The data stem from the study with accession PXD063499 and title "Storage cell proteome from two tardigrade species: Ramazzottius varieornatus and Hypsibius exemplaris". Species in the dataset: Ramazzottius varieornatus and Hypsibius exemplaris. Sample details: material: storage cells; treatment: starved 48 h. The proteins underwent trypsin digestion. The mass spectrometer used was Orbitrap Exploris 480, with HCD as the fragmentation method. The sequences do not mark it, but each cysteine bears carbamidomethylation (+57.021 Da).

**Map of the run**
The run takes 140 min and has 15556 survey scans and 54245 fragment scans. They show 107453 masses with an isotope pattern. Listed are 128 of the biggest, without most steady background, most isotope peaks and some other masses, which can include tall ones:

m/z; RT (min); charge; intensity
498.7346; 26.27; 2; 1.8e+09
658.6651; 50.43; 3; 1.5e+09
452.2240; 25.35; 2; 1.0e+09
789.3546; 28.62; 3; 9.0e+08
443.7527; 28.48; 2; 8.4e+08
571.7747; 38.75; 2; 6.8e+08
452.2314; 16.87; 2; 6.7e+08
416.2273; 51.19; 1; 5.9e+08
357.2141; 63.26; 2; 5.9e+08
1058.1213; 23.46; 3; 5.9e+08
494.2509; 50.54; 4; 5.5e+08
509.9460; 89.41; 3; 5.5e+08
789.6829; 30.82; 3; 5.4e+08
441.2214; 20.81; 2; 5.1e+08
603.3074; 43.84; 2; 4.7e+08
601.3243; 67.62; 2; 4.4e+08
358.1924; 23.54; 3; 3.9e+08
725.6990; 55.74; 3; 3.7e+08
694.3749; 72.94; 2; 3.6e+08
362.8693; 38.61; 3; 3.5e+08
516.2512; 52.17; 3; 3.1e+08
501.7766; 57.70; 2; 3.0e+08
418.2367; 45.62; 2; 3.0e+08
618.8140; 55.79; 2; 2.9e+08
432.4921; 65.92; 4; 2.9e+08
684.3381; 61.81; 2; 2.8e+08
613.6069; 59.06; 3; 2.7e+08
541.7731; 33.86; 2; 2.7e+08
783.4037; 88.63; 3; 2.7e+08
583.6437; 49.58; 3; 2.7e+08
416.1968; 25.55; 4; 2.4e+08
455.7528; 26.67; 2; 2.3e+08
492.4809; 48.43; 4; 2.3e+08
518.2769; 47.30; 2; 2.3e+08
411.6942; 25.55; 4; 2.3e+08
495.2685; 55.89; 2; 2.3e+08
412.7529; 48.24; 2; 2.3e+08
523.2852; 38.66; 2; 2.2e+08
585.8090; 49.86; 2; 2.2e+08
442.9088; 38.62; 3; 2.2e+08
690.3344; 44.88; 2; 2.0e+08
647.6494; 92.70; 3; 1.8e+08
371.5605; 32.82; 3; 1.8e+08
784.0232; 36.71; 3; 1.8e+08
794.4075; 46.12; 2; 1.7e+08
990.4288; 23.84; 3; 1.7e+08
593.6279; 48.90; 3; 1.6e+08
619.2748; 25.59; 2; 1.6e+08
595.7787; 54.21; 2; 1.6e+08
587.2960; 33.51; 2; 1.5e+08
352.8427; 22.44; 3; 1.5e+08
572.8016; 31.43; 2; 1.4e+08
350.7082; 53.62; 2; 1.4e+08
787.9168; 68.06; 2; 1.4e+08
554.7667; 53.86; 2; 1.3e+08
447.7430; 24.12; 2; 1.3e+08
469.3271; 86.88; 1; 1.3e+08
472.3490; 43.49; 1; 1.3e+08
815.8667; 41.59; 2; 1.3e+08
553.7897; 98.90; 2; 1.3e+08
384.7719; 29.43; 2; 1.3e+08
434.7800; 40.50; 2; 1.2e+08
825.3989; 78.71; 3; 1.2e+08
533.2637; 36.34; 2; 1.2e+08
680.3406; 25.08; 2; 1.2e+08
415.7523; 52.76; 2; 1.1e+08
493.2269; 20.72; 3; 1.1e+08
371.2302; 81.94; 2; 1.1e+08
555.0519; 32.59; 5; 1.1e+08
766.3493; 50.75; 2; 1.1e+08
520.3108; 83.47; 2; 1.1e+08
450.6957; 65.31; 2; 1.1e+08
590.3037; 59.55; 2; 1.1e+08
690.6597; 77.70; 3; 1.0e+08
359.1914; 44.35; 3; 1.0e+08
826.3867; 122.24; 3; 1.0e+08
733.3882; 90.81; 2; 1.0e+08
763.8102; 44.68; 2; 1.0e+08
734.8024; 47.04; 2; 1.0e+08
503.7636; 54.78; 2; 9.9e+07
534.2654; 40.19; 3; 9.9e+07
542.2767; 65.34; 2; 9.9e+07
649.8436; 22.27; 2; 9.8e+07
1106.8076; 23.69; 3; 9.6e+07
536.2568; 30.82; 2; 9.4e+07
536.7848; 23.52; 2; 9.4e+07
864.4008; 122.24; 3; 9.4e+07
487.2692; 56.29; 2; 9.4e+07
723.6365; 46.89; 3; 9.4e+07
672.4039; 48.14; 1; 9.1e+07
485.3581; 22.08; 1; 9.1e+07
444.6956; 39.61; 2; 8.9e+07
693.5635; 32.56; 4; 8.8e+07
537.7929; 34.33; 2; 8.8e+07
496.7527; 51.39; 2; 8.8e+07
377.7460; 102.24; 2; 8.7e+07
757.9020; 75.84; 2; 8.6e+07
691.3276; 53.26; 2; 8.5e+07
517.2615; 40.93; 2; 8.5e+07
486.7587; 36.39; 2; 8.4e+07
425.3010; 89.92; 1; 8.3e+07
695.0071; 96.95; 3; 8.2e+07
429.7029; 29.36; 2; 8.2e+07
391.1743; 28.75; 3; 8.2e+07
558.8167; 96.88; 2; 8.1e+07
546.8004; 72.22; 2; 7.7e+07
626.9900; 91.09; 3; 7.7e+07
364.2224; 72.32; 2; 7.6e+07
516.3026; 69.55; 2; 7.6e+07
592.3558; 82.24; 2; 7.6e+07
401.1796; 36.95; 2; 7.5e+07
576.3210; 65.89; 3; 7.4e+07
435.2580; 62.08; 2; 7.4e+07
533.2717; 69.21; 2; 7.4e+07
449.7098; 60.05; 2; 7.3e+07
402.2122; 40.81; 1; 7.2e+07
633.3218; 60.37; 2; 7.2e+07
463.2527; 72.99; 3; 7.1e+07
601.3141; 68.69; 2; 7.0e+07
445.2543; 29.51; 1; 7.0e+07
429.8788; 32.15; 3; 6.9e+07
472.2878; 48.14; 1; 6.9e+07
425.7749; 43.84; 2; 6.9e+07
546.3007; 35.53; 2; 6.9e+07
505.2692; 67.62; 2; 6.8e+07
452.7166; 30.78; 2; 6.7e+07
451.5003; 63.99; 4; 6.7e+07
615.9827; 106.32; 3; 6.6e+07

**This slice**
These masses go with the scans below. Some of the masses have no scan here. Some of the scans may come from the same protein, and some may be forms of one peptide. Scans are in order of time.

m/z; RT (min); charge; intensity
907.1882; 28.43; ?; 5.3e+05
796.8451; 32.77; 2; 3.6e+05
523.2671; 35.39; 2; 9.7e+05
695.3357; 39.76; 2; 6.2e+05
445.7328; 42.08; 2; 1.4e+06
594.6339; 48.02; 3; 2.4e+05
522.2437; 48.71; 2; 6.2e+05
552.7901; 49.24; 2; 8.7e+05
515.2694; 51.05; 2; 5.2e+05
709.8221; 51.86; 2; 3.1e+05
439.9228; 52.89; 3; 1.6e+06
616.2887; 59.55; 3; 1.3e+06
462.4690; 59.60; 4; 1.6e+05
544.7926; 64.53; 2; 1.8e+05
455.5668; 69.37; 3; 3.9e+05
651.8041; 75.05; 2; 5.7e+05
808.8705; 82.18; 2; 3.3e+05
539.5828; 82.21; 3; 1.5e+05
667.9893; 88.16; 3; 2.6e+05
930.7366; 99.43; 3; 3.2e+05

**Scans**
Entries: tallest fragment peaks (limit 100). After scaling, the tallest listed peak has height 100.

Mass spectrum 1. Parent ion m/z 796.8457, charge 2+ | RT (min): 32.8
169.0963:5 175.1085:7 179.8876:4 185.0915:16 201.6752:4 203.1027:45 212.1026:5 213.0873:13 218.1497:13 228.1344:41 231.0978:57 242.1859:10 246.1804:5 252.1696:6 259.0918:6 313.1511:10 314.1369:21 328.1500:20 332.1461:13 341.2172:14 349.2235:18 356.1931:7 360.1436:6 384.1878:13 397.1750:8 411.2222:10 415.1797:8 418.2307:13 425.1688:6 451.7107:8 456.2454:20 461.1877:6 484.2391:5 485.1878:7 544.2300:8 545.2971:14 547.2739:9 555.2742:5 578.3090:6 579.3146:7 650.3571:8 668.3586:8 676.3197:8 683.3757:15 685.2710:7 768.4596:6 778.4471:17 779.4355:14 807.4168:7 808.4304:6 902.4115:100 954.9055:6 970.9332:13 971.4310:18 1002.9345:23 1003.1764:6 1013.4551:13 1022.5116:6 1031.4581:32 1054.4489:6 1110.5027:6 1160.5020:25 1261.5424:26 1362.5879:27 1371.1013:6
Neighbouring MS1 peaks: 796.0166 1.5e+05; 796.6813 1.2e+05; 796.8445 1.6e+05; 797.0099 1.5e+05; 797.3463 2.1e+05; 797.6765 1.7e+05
Rank 1: TETTEEPEEEAEAK
Confidence: confident
Alternatives: nothing close
Protein: HSP90-1 (RvY_05327-1, A0A1D1UUN8)
Fragment ions:
  218.15 y2
  418.23 y4
  547.27 y5
  676.32 y6
  902.41 y8
  451.71 y8++
  1031.46 y9
  1160.50 y10
  1261.54 y11
  1362.59 y12
  231.10 b2
  332.15 b3
  1013.46 y9-H2O
  213.09 b2-H2O
  314.14 b3-H2O
  415.18 b4-H2O
  544.23 b5-H2O
  203.10 a2
  259.09 EE internal
  360.14 TEE internal
  461.19 ETTE internal
  485.19 EEPE internal
  685.27 PEEEAE internal

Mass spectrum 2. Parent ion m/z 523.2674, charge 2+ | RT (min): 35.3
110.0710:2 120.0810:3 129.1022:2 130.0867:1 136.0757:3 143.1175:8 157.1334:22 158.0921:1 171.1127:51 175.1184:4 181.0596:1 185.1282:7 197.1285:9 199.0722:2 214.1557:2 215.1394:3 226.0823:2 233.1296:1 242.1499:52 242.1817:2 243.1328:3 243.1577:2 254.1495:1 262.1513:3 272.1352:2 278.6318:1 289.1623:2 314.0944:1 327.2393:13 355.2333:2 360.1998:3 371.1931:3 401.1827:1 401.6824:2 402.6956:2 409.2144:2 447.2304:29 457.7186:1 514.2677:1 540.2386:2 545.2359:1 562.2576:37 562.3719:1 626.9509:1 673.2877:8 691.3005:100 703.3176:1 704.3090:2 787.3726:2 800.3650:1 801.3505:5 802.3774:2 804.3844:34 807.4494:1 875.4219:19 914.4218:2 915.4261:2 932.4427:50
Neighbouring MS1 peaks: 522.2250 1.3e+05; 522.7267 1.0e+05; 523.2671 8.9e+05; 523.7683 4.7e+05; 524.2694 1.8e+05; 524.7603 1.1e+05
Rank 1: LGAIEDSANR
Confidence: confident
Alternatives: nothing close
Protein: HSP90-1 (RvY_05327-1, A0A1D1UUN8)
Fragment ions:
  175.12 y1
  289.16 y2
  360.20 y3
  447.23 y4
  562.26 y5
  691.30 y6
  804.38 y7
  402.70 y7++
  875.42 y8
  932.44 y9
  171.11 b2
  242.15 b3
  355.23 b4
  158.09 y1-NH3
  272.14 y2-NH3
  545.24 y5-NH3
  673.29 y6-H2O
  457.72 y9-H2O++
  143.12 a2
  214.16 a3
  327.24 a4
  157.13 AI-CO internal
  185.13 AI internal
  215.14 IE-CO internal
  243.13 IE internal
  371.19 GAIE internal

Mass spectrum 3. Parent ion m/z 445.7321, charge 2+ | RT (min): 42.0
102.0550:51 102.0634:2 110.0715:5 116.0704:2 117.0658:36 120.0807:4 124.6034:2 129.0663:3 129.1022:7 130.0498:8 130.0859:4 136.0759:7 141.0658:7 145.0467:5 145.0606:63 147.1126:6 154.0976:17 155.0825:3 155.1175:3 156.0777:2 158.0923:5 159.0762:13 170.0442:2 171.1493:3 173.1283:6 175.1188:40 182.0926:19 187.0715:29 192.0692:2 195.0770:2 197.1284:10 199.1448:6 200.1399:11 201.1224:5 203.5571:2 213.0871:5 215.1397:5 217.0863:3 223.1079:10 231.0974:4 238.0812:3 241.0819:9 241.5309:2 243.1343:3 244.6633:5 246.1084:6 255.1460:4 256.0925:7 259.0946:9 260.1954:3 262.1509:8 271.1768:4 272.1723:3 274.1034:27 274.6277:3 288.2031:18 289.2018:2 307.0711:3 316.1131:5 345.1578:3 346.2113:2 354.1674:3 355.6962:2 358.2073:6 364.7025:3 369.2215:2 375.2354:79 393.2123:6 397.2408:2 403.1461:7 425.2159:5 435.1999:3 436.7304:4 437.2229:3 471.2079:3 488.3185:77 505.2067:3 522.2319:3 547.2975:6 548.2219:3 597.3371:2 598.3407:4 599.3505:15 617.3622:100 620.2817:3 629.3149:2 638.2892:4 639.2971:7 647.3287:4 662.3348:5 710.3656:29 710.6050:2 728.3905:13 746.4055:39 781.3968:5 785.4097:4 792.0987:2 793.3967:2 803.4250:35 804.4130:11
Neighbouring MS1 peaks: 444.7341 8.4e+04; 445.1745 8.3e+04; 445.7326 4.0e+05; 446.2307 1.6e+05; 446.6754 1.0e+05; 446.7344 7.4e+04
Rank 1: SGEELSIR
Confidence: confident
Alternatives: nothing close
Protein: HSP90-1 (RvY_05327-1, A0A1D1UUN8)
Fragment ions:
  175.12 y1
  288.20 y2
  375.24 y3
  488.32 y4
  244.66 y4++
  617.36 y5
  746.41 y6
  803.43 y7
  145.06 b2
  274.10 b3
  403.15 b4
  158.09 y1-NH3
  271.18 y2-NH3
  358.21 y3-NH3
  599.35 y5-H2O
  728.39 y6-H2O
  364.70 y6-H2O++
  785.41 y7-H2O
  393.21 y7-H2O++
  256.09 b3-H2O
  117.07 a2
  246.11 a3
  436.73 prec-H2O++
  437.22 prec-NH3++
  159.08 GE-CO internal
  173.13 LS-CO internal
  187.07 GE internal
  201.12 LS internal
  215.14 EL-CO internal
  231.10 EE-CO internal
  241.08 EE-H2O internal
  243.13 EL internal
  259.09 EE internal
  316.11 GEE internal
  102.06 E immonium

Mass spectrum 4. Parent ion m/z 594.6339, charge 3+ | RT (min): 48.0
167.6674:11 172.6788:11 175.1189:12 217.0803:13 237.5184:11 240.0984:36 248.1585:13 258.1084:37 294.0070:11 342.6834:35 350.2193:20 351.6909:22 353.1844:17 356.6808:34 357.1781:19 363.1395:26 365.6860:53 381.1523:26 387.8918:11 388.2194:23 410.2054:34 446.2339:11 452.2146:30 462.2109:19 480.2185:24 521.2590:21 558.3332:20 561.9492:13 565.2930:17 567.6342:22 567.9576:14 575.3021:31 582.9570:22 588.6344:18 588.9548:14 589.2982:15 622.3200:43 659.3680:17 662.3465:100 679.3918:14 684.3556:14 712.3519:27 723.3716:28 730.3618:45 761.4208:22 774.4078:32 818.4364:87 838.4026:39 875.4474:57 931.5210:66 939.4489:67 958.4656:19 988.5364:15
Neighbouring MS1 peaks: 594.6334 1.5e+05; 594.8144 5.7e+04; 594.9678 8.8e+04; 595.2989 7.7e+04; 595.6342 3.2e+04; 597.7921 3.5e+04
Rank 1: ENHVLHITDTGIGM(ox)TK
Confidence: confident
Alternatives: nothing close
Protein: HSP90-1 (RvY_05327-1, A0A1D1UUN8)
Fragment ions:
  248.16 y2
  452.21 y4
  565.29 y5
  622.32 y6
  723.37 y7
  838.40 y8
  939.45 y9
  381.15 b3
  480.22 b4
  730.36 b6
  365.69 b6++
  388.22 y4-CH4SO
  659.37 y7-CH4SO
  353.18 y7-H2O++
  875.45 y9-CH4SO
  363.14 b3-H2O
  462.21 b4-H2O
  575.30 b5-H2O
  712.35 b6-H2O
  356.68 b6-H2O++
  357.18 b6-NH3++
  521.26 b9-H2O++
  588.63 prec-H2O+++
  588.95 prec-NH3+++
  217.08 TD internal
  350.22 HVL internal

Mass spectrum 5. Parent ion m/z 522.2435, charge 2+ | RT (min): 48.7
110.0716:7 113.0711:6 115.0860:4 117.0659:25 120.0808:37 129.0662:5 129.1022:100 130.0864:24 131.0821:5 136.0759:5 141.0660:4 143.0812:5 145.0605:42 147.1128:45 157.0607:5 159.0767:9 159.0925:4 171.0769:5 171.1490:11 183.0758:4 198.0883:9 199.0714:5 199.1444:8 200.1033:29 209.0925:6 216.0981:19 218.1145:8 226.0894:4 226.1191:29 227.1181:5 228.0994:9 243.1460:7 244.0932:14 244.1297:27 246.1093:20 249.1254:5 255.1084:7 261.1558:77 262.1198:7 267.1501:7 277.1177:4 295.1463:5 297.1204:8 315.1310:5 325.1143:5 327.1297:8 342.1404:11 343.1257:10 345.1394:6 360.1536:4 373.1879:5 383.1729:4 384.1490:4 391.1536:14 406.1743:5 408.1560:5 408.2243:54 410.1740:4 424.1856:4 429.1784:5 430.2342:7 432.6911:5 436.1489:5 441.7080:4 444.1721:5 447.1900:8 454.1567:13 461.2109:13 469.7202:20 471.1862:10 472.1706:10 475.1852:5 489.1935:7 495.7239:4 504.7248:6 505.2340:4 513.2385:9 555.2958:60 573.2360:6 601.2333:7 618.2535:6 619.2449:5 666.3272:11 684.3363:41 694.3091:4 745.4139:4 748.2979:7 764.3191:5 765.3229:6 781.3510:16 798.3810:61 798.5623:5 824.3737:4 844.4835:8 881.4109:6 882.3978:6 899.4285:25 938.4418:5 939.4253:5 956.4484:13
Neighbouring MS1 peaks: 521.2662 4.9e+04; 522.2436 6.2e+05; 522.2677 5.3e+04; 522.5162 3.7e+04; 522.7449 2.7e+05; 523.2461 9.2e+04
Rank 1: SGTNEFFNK
Confidence: confident
Alternatives: nothing close
Protein: HSP90-1 (RvY_05327-1, A0A1D1UUN8)
Fragment ions:
  147.11 y1
  261.16 y2
  408.22 y3
  555.30 y4
  684.34 y5
  798.38 y6
  899.43 y7
  956.45 y8
  145.06 b2
  246.11 b3
  360.15 b4
  489.19 b5
  129.10 y1-H2O
  130.09 y1-NH3
  243.15 y2-H2O
  244.13 y2-NH3
  666.33 y5-H2O
  781.35 y6-NH3
  881.41 y7-H2O
  882.40 y7-NH3
  441.71 y7-NH3++
  938.44 y8-H2O
  939.43 y8-NH3
  469.72 y8-H2O++
  228.10 b3-H2O
  342.14 b4-H2O
  343.13 b4-NH3
  471.19 b5-H2O
  472.17 b5-NH3
  618.25 b6-H2O
  765.32 b7-H2O
  117.07 a2
  218.11 a3
  513.24 prec-H2O++
  131.08 GT-CO internal
  141.07 GT-H2O internal
  159.08 GT internal
  198.09 TN-H2O internal
  216.10 TN internal
  244.09 NE internal
  249.13 EF-CO internal
  262.12 FN internal
  267.15 FF-CO internal
  277.12 EF internal
  295.15 FF internal
  327.13 TNE-H2O internal
  345.14 TNE internal
  406.17 EFF-H2O internal
  424.19 EFF internal
  120.08 F immonium

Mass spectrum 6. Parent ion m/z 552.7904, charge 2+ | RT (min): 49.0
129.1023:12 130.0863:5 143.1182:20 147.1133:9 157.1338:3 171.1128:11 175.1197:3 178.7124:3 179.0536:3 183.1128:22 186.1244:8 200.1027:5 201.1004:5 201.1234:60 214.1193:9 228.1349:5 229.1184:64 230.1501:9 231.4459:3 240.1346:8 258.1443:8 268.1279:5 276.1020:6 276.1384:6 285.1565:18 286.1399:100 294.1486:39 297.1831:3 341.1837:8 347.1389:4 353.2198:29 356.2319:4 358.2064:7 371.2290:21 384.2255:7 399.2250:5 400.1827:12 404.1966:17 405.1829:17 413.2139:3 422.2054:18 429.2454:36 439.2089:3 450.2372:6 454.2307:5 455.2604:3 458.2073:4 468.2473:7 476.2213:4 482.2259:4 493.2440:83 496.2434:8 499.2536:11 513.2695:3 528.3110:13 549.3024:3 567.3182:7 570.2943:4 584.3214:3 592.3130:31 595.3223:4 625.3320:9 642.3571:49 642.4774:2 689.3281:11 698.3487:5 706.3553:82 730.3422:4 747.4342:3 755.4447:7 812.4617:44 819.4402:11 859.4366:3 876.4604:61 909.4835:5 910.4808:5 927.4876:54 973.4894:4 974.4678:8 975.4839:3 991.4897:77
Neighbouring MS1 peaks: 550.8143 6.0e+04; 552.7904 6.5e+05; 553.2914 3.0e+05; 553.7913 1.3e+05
Rank 1: IDGLNVAQM(ox)K
Confidence: confident
Alternatives: nothing close
Protein: HSP90-1 (RvY_05327-1, A0A1D1UUN8)
Fragment ions:
  147.11 y1
  294.15 y2
  422.21 y3
  493.24 y4
  592.31 y5
  706.36 y6
  819.44 y7
  876.46 y8
  991.49 y9
  496.24 y9++
  229.12 b2
  286.14 b3
  399.23 b4
  513.27 b5
  129.10 y1-H2O
  130.09 y1-NH3
  230.15 y2-CH4SO
  276.14 y2-H2O
  358.21 y3-CH4SO
  404.20 y3-H2O
  405.18 y3-NH3
  429.25 y4-CH4SO
  476.22 y4-NH3
  528.31 y5-CH4SO
  642.36 y6-CH4SO
  689.33 y6-NH3
  755.44 y7-CH4SO
  812.46 y8-CH4SO
  859.44 y8-NH3
  927.49 y9-CH4SO
  974.47 y9-NH3
  268.13 b3-H2O
  201.12 a2
  258.14 a3
  371.23 a4
  143.12 GL-CO internal
  171.11 GL internal
  186.12 NV-CO internal
  200.10 AQ internal
  214.12 NV internal
  228.13 LN internal
  276.10 QM(ox) internal
  285.16 GLN internal
  347.14 AQM(ox) internal
  384.23 GLNV internal
  400.18 DGLN internal
  413.21 NVAQ internal

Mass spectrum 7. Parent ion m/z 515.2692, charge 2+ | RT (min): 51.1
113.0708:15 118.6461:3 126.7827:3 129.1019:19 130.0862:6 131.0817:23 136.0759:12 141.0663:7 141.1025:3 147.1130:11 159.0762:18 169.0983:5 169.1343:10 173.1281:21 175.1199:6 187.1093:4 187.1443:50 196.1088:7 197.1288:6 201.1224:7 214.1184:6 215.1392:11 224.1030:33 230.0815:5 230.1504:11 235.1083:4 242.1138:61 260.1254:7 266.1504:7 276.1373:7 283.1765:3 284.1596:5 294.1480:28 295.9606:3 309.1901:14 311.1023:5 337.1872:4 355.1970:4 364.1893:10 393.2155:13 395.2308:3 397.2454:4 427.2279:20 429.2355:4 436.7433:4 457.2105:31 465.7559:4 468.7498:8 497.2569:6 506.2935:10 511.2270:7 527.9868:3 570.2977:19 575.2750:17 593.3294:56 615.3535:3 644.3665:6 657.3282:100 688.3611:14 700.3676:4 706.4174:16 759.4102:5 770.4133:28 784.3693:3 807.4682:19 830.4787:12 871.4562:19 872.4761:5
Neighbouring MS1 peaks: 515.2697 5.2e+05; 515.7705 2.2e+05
Rank 1: GTTISLYM(ox)K
Confidence: confident
Alternatives: nothing close
Protein: HSP90-1 (RvY_05327-1, A0A1D1UUN8)
Fragment ions:
  147.11 y1
  294.15 y2
  457.21 y3
  570.30 y4
  657.33 y5
  770.41 y6
  871.46 y7
  159.08 b2
  260.13 b3
  129.10 y1-H2O
  130.09 y1-NH3
  230.15 y2-CH4SO
  276.14 y2-H2O
  393.22 y3-CH4SO
  593.33 y5-CH4SO
  706.42 y6-CH4SO
  427.23 y7-H2O++
  141.07 b2-H2O
  242.11 b3-H2O
  355.20 b4-H2O
  131.08 a2
  173.13 IS-CO internal
  187.14 TI-CO internal
  197.13 TI-H2O internal
  201.12 IS internal
  215.14 TI internal
  364.19 SLY internal
  136.08 Y immonium

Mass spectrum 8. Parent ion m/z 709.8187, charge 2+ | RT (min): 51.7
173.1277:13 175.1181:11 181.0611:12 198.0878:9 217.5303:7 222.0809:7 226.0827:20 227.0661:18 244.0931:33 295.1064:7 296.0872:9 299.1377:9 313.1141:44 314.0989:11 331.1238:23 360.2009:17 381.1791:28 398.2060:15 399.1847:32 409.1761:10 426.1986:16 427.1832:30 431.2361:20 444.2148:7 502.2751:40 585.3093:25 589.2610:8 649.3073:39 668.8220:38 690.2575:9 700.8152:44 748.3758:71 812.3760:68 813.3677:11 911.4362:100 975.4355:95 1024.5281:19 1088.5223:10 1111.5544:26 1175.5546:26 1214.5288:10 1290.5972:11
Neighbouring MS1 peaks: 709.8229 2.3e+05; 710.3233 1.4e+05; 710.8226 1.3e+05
Rank 1: QDSIYYM(ox)AAANR
Confidence: fairly confident
Alternatives: nothing close
Protein: HSP90-1 (RvY_05327-1, A0A1D1UUN8)
Fragment ions:
  175.12 y1
  360.20 y3
  431.24 y4
  502.28 y5
  649.31 y6
  812.38 y7
  975.44 y8
  1088.52 y9
  1175.55 y10
  1290.60 y11
  244.09 b2
  331.12 b3
  444.21 b4
  585.31 y6-CH4SO
  748.38 y7-CH4SO
  911.44 y8-CH4SO
  1024.53 y9-CH4SO
  1111.55 y10-CH4SO
  226.08 b2-H2O
  227.07 b2-NH3
  313.11 b3-H2O
  314.10 b3-NH3
  426.20 b4-H2O
  427.18 b4-NH3
  589.26 b5-H2O
  700.82 prec-H2O++

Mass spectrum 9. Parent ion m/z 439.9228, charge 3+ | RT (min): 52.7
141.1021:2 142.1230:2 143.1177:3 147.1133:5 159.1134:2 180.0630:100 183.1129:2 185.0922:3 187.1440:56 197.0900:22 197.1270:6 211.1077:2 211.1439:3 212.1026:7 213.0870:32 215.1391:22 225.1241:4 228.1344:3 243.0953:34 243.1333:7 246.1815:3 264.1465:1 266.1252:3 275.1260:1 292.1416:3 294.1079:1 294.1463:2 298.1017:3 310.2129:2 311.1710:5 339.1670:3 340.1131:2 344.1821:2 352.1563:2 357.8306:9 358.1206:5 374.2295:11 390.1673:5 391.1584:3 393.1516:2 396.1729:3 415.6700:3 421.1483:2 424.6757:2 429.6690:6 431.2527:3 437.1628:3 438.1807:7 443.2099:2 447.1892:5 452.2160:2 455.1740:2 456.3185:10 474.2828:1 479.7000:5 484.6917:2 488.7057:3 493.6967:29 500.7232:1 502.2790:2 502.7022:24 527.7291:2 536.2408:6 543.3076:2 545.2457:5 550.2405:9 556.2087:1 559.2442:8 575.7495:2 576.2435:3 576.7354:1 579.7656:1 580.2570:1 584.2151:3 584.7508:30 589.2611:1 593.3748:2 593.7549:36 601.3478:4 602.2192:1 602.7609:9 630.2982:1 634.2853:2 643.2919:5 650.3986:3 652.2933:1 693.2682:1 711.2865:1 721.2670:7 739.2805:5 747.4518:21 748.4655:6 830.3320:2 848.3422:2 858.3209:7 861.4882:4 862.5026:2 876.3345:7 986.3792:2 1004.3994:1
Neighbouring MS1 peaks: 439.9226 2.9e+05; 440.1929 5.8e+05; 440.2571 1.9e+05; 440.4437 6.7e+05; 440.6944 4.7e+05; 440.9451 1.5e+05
Rank 1: TLELNPGHPIVK
Confidence: confident
Alternatives: nothing close
Protein: HSP90-1 (RvY_05327-1, A0A1D1UUN8)
Fragment ions:
  147.11 y1
  246.18 y2
  456.32 y4
  593.37 y5
  650.40 y6
  747.45 y7
  374.23 y7++
  861.49 y8
  431.25 y8++
  215.14 b2
  344.18 b3
  543.31 y10-H2O++
  197.13 b2-H2O
  187.14 a2
  292.14 PGH internal
  310.21 PIV internal
  502.28 PGHPI internal
  601.35 PGHPIV internal

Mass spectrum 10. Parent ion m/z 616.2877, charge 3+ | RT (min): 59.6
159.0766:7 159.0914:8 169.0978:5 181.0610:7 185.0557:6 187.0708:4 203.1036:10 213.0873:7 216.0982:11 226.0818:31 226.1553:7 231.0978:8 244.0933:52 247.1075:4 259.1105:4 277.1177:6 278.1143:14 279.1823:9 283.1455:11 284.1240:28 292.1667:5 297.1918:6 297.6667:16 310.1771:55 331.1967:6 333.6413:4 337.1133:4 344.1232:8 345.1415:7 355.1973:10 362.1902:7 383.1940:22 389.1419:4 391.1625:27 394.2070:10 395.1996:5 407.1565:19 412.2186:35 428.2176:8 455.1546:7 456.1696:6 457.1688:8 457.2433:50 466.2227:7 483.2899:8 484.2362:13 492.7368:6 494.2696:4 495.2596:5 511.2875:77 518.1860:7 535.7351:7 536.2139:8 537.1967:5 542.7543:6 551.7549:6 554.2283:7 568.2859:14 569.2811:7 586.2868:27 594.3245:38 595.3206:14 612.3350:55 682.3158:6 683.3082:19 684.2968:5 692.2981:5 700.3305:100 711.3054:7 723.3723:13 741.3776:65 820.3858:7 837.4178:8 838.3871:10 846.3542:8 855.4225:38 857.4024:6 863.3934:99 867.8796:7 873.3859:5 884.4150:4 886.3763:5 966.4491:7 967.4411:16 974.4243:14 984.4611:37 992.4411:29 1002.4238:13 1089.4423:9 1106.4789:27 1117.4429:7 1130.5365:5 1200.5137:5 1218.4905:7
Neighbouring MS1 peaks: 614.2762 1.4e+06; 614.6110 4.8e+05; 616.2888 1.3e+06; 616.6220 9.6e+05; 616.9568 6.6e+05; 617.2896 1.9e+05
Rank 1: KPADVTENEYNEFYK
Confidence: confident
Alternatives: nothing close
Protein: HSP90-1 (RvY_05327-1, A0A1D1UUN8)
Fragment ions:
  310.18 y2
  457.24 y3
  586.29 y4
  700.33 y5
  863.39 y6
  992.44 y7
  1106.48 y8
  226.16 b2
  297.19 b3
  412.22 b4
  511.29 b5
  612.34 b6
  741.38 b7
  855.42 b8
  428.22 b8++
  984.46 b9
  492.74 b9++
  292.17 y2-H2O
  682.32 y5-H2O
  683.31 y5-NH3
  974.42 y7-H2O
  1089.44 y8-NH3
  1218.49 y9-NH3
  279.18 b3-H2O
  394.21 b4-H2O
  594.32 b6-H2O
  297.67 b6-H2O++
  723.37 b7-H2O
  362.19 b7-H2O++
  837.42 b8-H2O
  838.39 b8-NH3
  966.45 b9-H2O
  967.44 b9-NH3
  483.29 a5
  159.08 AD-CO internal
  169.10 PA internal
  187.07 AD internal
  203.10 TE-CO internal
  213.09 TE-H2O internal
  216.10 EN-CO internal
  226.08 EN-H2O internal
  231.10 TE internal
  244.09 EN internal
  277.12 EF internal
  278.11 YN internal
  284.12 PAD internal
  345.14 TEN internal
  383.19 PADV internal
  391.16 NEF internal
  407.16 NEY internal
  554.23 YNEF internal

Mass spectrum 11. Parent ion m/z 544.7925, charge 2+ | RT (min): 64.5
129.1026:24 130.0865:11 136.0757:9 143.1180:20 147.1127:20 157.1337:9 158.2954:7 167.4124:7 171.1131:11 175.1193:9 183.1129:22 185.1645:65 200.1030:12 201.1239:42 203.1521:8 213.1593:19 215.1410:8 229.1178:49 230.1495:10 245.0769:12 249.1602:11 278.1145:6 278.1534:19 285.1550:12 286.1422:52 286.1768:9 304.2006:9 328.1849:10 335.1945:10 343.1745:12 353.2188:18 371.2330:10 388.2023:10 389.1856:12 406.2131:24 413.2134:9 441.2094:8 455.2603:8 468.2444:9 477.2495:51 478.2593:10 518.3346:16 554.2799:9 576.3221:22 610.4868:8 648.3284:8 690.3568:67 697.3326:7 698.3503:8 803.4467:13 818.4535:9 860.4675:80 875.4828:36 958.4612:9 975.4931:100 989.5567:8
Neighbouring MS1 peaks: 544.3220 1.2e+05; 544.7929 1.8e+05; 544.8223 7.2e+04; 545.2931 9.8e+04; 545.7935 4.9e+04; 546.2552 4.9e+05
Against scan 6, this peptide measures about 16.00 Da lighter. The peaks in common include that scan's b2, b3 and y1. Shifted by that mass: scan 6's y2 to 278.15, y3 to 406.21, y4 to 477.25, y5 to 576.32, y6 to 690.36.
Rank 1: IDGLNVAQMK
Confidence: confident
Alternatives: nothing close
Protein: HSP90-1 (RvY_05327-1, A0A1D1UUN8)
Fragment ions:
  147.11 y1
  278.15 y2
  406.21 y3
  477.25 y4
  576.32 y5
  690.36 y6
  803.45 y7
  860.47 y8
  975.49 y9
  229.12 b2
  286.14 b3
  129.10 y1-H2O
  130.09 y1-NH3
  388.20 y3-H2O
  389.19 y3-NH3
  958.46 y9-NH3
  201.12 a2
  143.12 GL-CO internal
  171.11 GL internal
  200.10 AQ internal
  285.16 GLN internal
  413.21 NVAQ internal

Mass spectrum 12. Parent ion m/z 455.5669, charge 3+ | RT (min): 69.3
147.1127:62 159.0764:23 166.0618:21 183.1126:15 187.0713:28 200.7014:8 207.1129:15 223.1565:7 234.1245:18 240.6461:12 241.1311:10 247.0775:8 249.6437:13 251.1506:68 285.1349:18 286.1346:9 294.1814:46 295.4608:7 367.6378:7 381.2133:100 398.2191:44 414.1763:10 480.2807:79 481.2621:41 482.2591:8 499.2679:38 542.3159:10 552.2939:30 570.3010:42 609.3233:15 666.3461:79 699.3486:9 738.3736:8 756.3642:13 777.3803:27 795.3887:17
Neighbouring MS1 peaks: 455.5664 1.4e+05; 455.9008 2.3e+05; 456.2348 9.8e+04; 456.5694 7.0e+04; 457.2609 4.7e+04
Rank 1: IHFTAEGEVSFK
Confidence: confident
Alternatives: nothing close
Protein: HSP90-1 (RvY_05327-1, A0A1D1UUN8)
Fragment ions:
  147.11 y1
  294.18 y2
  381.21 y3
  480.28 y4
  240.65 y4++
  609.32 y5
  666.35 y6
  795.39 y7
  251.15 b2
  398.22 b3
  499.27 b4
  570.30 b5
  699.35 b6
  756.36 b7
  777.38 y7-H2O
  481.26 b4-H2O
  241.13 b4-H2O++
  552.29 b5-H2O
  223.16 a2
  159.08 EG-CO internal
  187.07 EG internal
  285.13 HF internal

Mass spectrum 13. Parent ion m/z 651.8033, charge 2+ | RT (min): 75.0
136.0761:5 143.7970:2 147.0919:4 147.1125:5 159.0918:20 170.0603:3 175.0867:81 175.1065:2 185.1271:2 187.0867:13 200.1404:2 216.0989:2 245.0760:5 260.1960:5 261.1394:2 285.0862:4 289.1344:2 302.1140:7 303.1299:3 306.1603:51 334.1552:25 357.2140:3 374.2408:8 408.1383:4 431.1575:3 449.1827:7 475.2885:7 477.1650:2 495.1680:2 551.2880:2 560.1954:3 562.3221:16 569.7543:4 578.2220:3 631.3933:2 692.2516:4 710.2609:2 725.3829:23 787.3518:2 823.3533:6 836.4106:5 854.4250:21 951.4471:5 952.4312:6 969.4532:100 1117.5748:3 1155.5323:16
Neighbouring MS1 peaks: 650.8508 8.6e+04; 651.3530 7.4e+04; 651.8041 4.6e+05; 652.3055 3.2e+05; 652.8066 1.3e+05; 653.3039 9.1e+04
Rank 1: FWDEYSTNIK
Confidence: confident
Alternatives: nothing close
Protein: HSP90-1 (RvY_05327-1, A0A1D1UUN8)
Fragment ions:
  147.11 y1
  260.20 y2
  374.24 y3
  475.29 y4
  562.32 y5
  725.38 y6
  854.43 y7
  969.45 y8
  1155.53 y9
  334.16 b2
  449.18 b3
  578.22 b4
  357.21 y3-NH3
  836.41 y7-H2O
  951.45 y8-H2O
  952.43 y8-NH3
  569.75 y9-NH3++
  306.16 a2
  216.10 TN internal
  245.08 DE internal
  302.11 WD internal
  303.13 STN internal
  408.14 DEY internal
  431.16 WDE internal
  136.08 Y immonium
  159.09 W immonium

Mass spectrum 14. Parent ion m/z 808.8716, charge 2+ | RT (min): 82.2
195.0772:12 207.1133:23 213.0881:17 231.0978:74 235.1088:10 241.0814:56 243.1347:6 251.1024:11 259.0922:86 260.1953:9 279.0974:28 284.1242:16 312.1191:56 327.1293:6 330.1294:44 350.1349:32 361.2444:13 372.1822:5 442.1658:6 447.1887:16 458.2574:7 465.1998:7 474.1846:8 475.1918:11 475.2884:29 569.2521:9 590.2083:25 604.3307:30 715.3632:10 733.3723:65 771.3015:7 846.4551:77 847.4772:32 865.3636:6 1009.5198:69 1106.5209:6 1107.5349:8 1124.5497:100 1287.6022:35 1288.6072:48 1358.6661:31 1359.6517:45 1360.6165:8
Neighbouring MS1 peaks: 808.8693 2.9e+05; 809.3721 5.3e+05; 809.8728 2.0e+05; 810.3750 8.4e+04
Rank 1: EEAYDYLEENTIK
Confidence: confident
Alternatives: nothing close
Protein: HSP90-1 (RvY_05327-1, A0A1D1UUN8)
Fragment ions:
  260.20 y2
  361.24 y3
  475.29 y4
  604.33 y5
  733.37 y6
  846.46 y7
  1009.52 y8
  1124.55 y9
  1287.60 y10
  259.09 b2
  330.13 b3
  458.26 y4-NH3
  715.36 y6-H2O
  241.08 b2-H2O
  312.12 b3-H2O
  590.21 b5-H2O
  231.10 a2
  207.11 AY-CO internal
  235.11 AY internal
  243.13 LE internal
  251.10 YD-CO internal
  279.10 YD internal
  350.13 AYD internal
  474.18 EENT internal
  1288.61 y10 13C

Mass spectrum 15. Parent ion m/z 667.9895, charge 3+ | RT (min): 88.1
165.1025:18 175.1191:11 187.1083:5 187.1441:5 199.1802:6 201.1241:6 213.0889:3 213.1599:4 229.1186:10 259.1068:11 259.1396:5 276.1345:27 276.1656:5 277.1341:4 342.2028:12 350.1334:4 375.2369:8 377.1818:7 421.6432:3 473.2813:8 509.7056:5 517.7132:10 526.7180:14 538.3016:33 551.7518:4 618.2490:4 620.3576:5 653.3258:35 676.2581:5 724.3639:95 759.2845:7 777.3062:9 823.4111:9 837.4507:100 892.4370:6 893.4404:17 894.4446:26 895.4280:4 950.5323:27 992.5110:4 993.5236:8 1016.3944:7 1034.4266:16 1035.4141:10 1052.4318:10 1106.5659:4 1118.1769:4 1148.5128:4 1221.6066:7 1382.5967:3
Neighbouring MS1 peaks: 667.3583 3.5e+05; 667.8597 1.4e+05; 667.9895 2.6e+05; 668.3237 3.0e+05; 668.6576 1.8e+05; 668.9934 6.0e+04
Rank 1: FQTSNGSDNTLLADYVTR
Confidence: confident
Alternatives: nothing close
Protein: HSP90-1 (RvY_05327-1, A0A1D1UUN8)
Fragment ions:
  175.12 y1
  276.17 y2
  375.24 y3
  538.30 y4
  653.33 y5
  724.36 y6
  837.45 y7
  950.53 y8
  276.13 b2
  377.18 b3
  1052.43 b10
  259.14 y2-NH3
  259.11 b2-NH3
  618.25 b6-NH3
  1034.43 b10-H2O
  1035.41 b10-NH3
  201.12 VT internal
  350.13 ADY internal

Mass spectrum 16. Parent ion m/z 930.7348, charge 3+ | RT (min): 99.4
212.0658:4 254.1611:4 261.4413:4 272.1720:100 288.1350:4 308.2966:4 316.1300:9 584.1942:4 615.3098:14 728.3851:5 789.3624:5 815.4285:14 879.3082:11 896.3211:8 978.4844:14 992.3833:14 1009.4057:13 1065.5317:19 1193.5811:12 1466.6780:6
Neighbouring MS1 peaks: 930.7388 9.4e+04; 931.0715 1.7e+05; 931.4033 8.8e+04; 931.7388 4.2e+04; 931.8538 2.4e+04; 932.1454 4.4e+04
Rank 1: NNNDM(ox)QYIWESDAQSYSIVEDPR
Confidence: fairly confident
Alternatives: nothing close
Protein: HSP90-1 (RvY_05327-1, A0A1D1UUN8)
Fragment ions:
  272.17 y2
  615.31 y5
  815.43 y7
  978.48 y8
  1065.53 y9
  1193.58 y10
  1466.68 y13
  896.32 b7
  1009.41 b8
  254.16 y2-H2O
  789.36 y14-H2O++
  212.07 b2-NH3
  992.38 b8-NH3
  288.14 WE-CO internal
  316.13 WE internal

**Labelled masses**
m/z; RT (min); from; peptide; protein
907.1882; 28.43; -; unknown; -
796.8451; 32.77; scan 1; TETTEEPEEEAEAK; HSP90-1 (A0A1D1UUN8)
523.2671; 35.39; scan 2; LGAIEDSANR; HSP90-1 (A0A1D1UUN8)
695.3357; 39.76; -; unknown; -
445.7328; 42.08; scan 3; SGEELSIR; HSP90-1 (A0A1D1UUN8)
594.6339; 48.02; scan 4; ENHVLHITDTGIGM(ox)TK; HSP90-1 (A0A1D1UUN8)
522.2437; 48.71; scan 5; SGTNEFFNK; HSP90-1 (A0A1D1UUN8)
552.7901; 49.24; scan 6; IDGLNVAQM(ox)K; HSP90-1 (A0A1D1UUN8)
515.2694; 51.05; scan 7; GTTISLYM(ox)K; HSP90-1 (A0A1D1UUN8)
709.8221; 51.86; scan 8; QDSIYYM(ox)AAANR; HSP90-1 (A0A1D1UUN8)
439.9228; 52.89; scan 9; TLELNPGHPIVK; HSP90-1 (A0A1D1UUN8)
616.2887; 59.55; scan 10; KPADVTENEYNEFYK; HSP90-1 (A0A1D1UUN8)
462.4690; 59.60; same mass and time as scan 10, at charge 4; KPADVTENEYNEFYK; HSP90-1 (A0A1D1UUN8)
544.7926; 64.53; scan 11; IDGLNVAQMK; HSP90-1 (A0A1D1UUN8)
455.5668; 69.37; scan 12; IHFTAEGEVSFK; HSP90-1 (A0A1D1UUN8)
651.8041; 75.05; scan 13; FWDEYSTNIK; HSP90-1 (A0A1D1UUN8)
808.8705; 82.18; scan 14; EEAYDYLEENTIK; HSP90-1 (A0A1D1UUN8)
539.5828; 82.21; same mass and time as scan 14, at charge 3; EEAYDYLEENTIK; HSP90-1 (A0A1D1UUN8)
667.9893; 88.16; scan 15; FQTSNGSDNTLLADYVTR; HSP90-1 (A0A1D1UUN8)
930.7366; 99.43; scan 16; NNNDM(ox)QYIWESDAQSYSIVEDPR; HSP90-1 (A0A1D1UUN8)

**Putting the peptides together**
- Scans 1, 2, 3, 4, 5, 6, 7, 8, 9, 10, 11, 12, 13, 14, 15 and 16: 15 peptides of HSP90-1 (RvY_05327-1, A0A1D1UUN8). These scans cover residues 66-75, 136-143, 149-164, 177-185, 221-243, 250-271, 292-305, 352-366, 379-390, 488-507, 516-533, 538-549 and 687-698 of its 808 residues.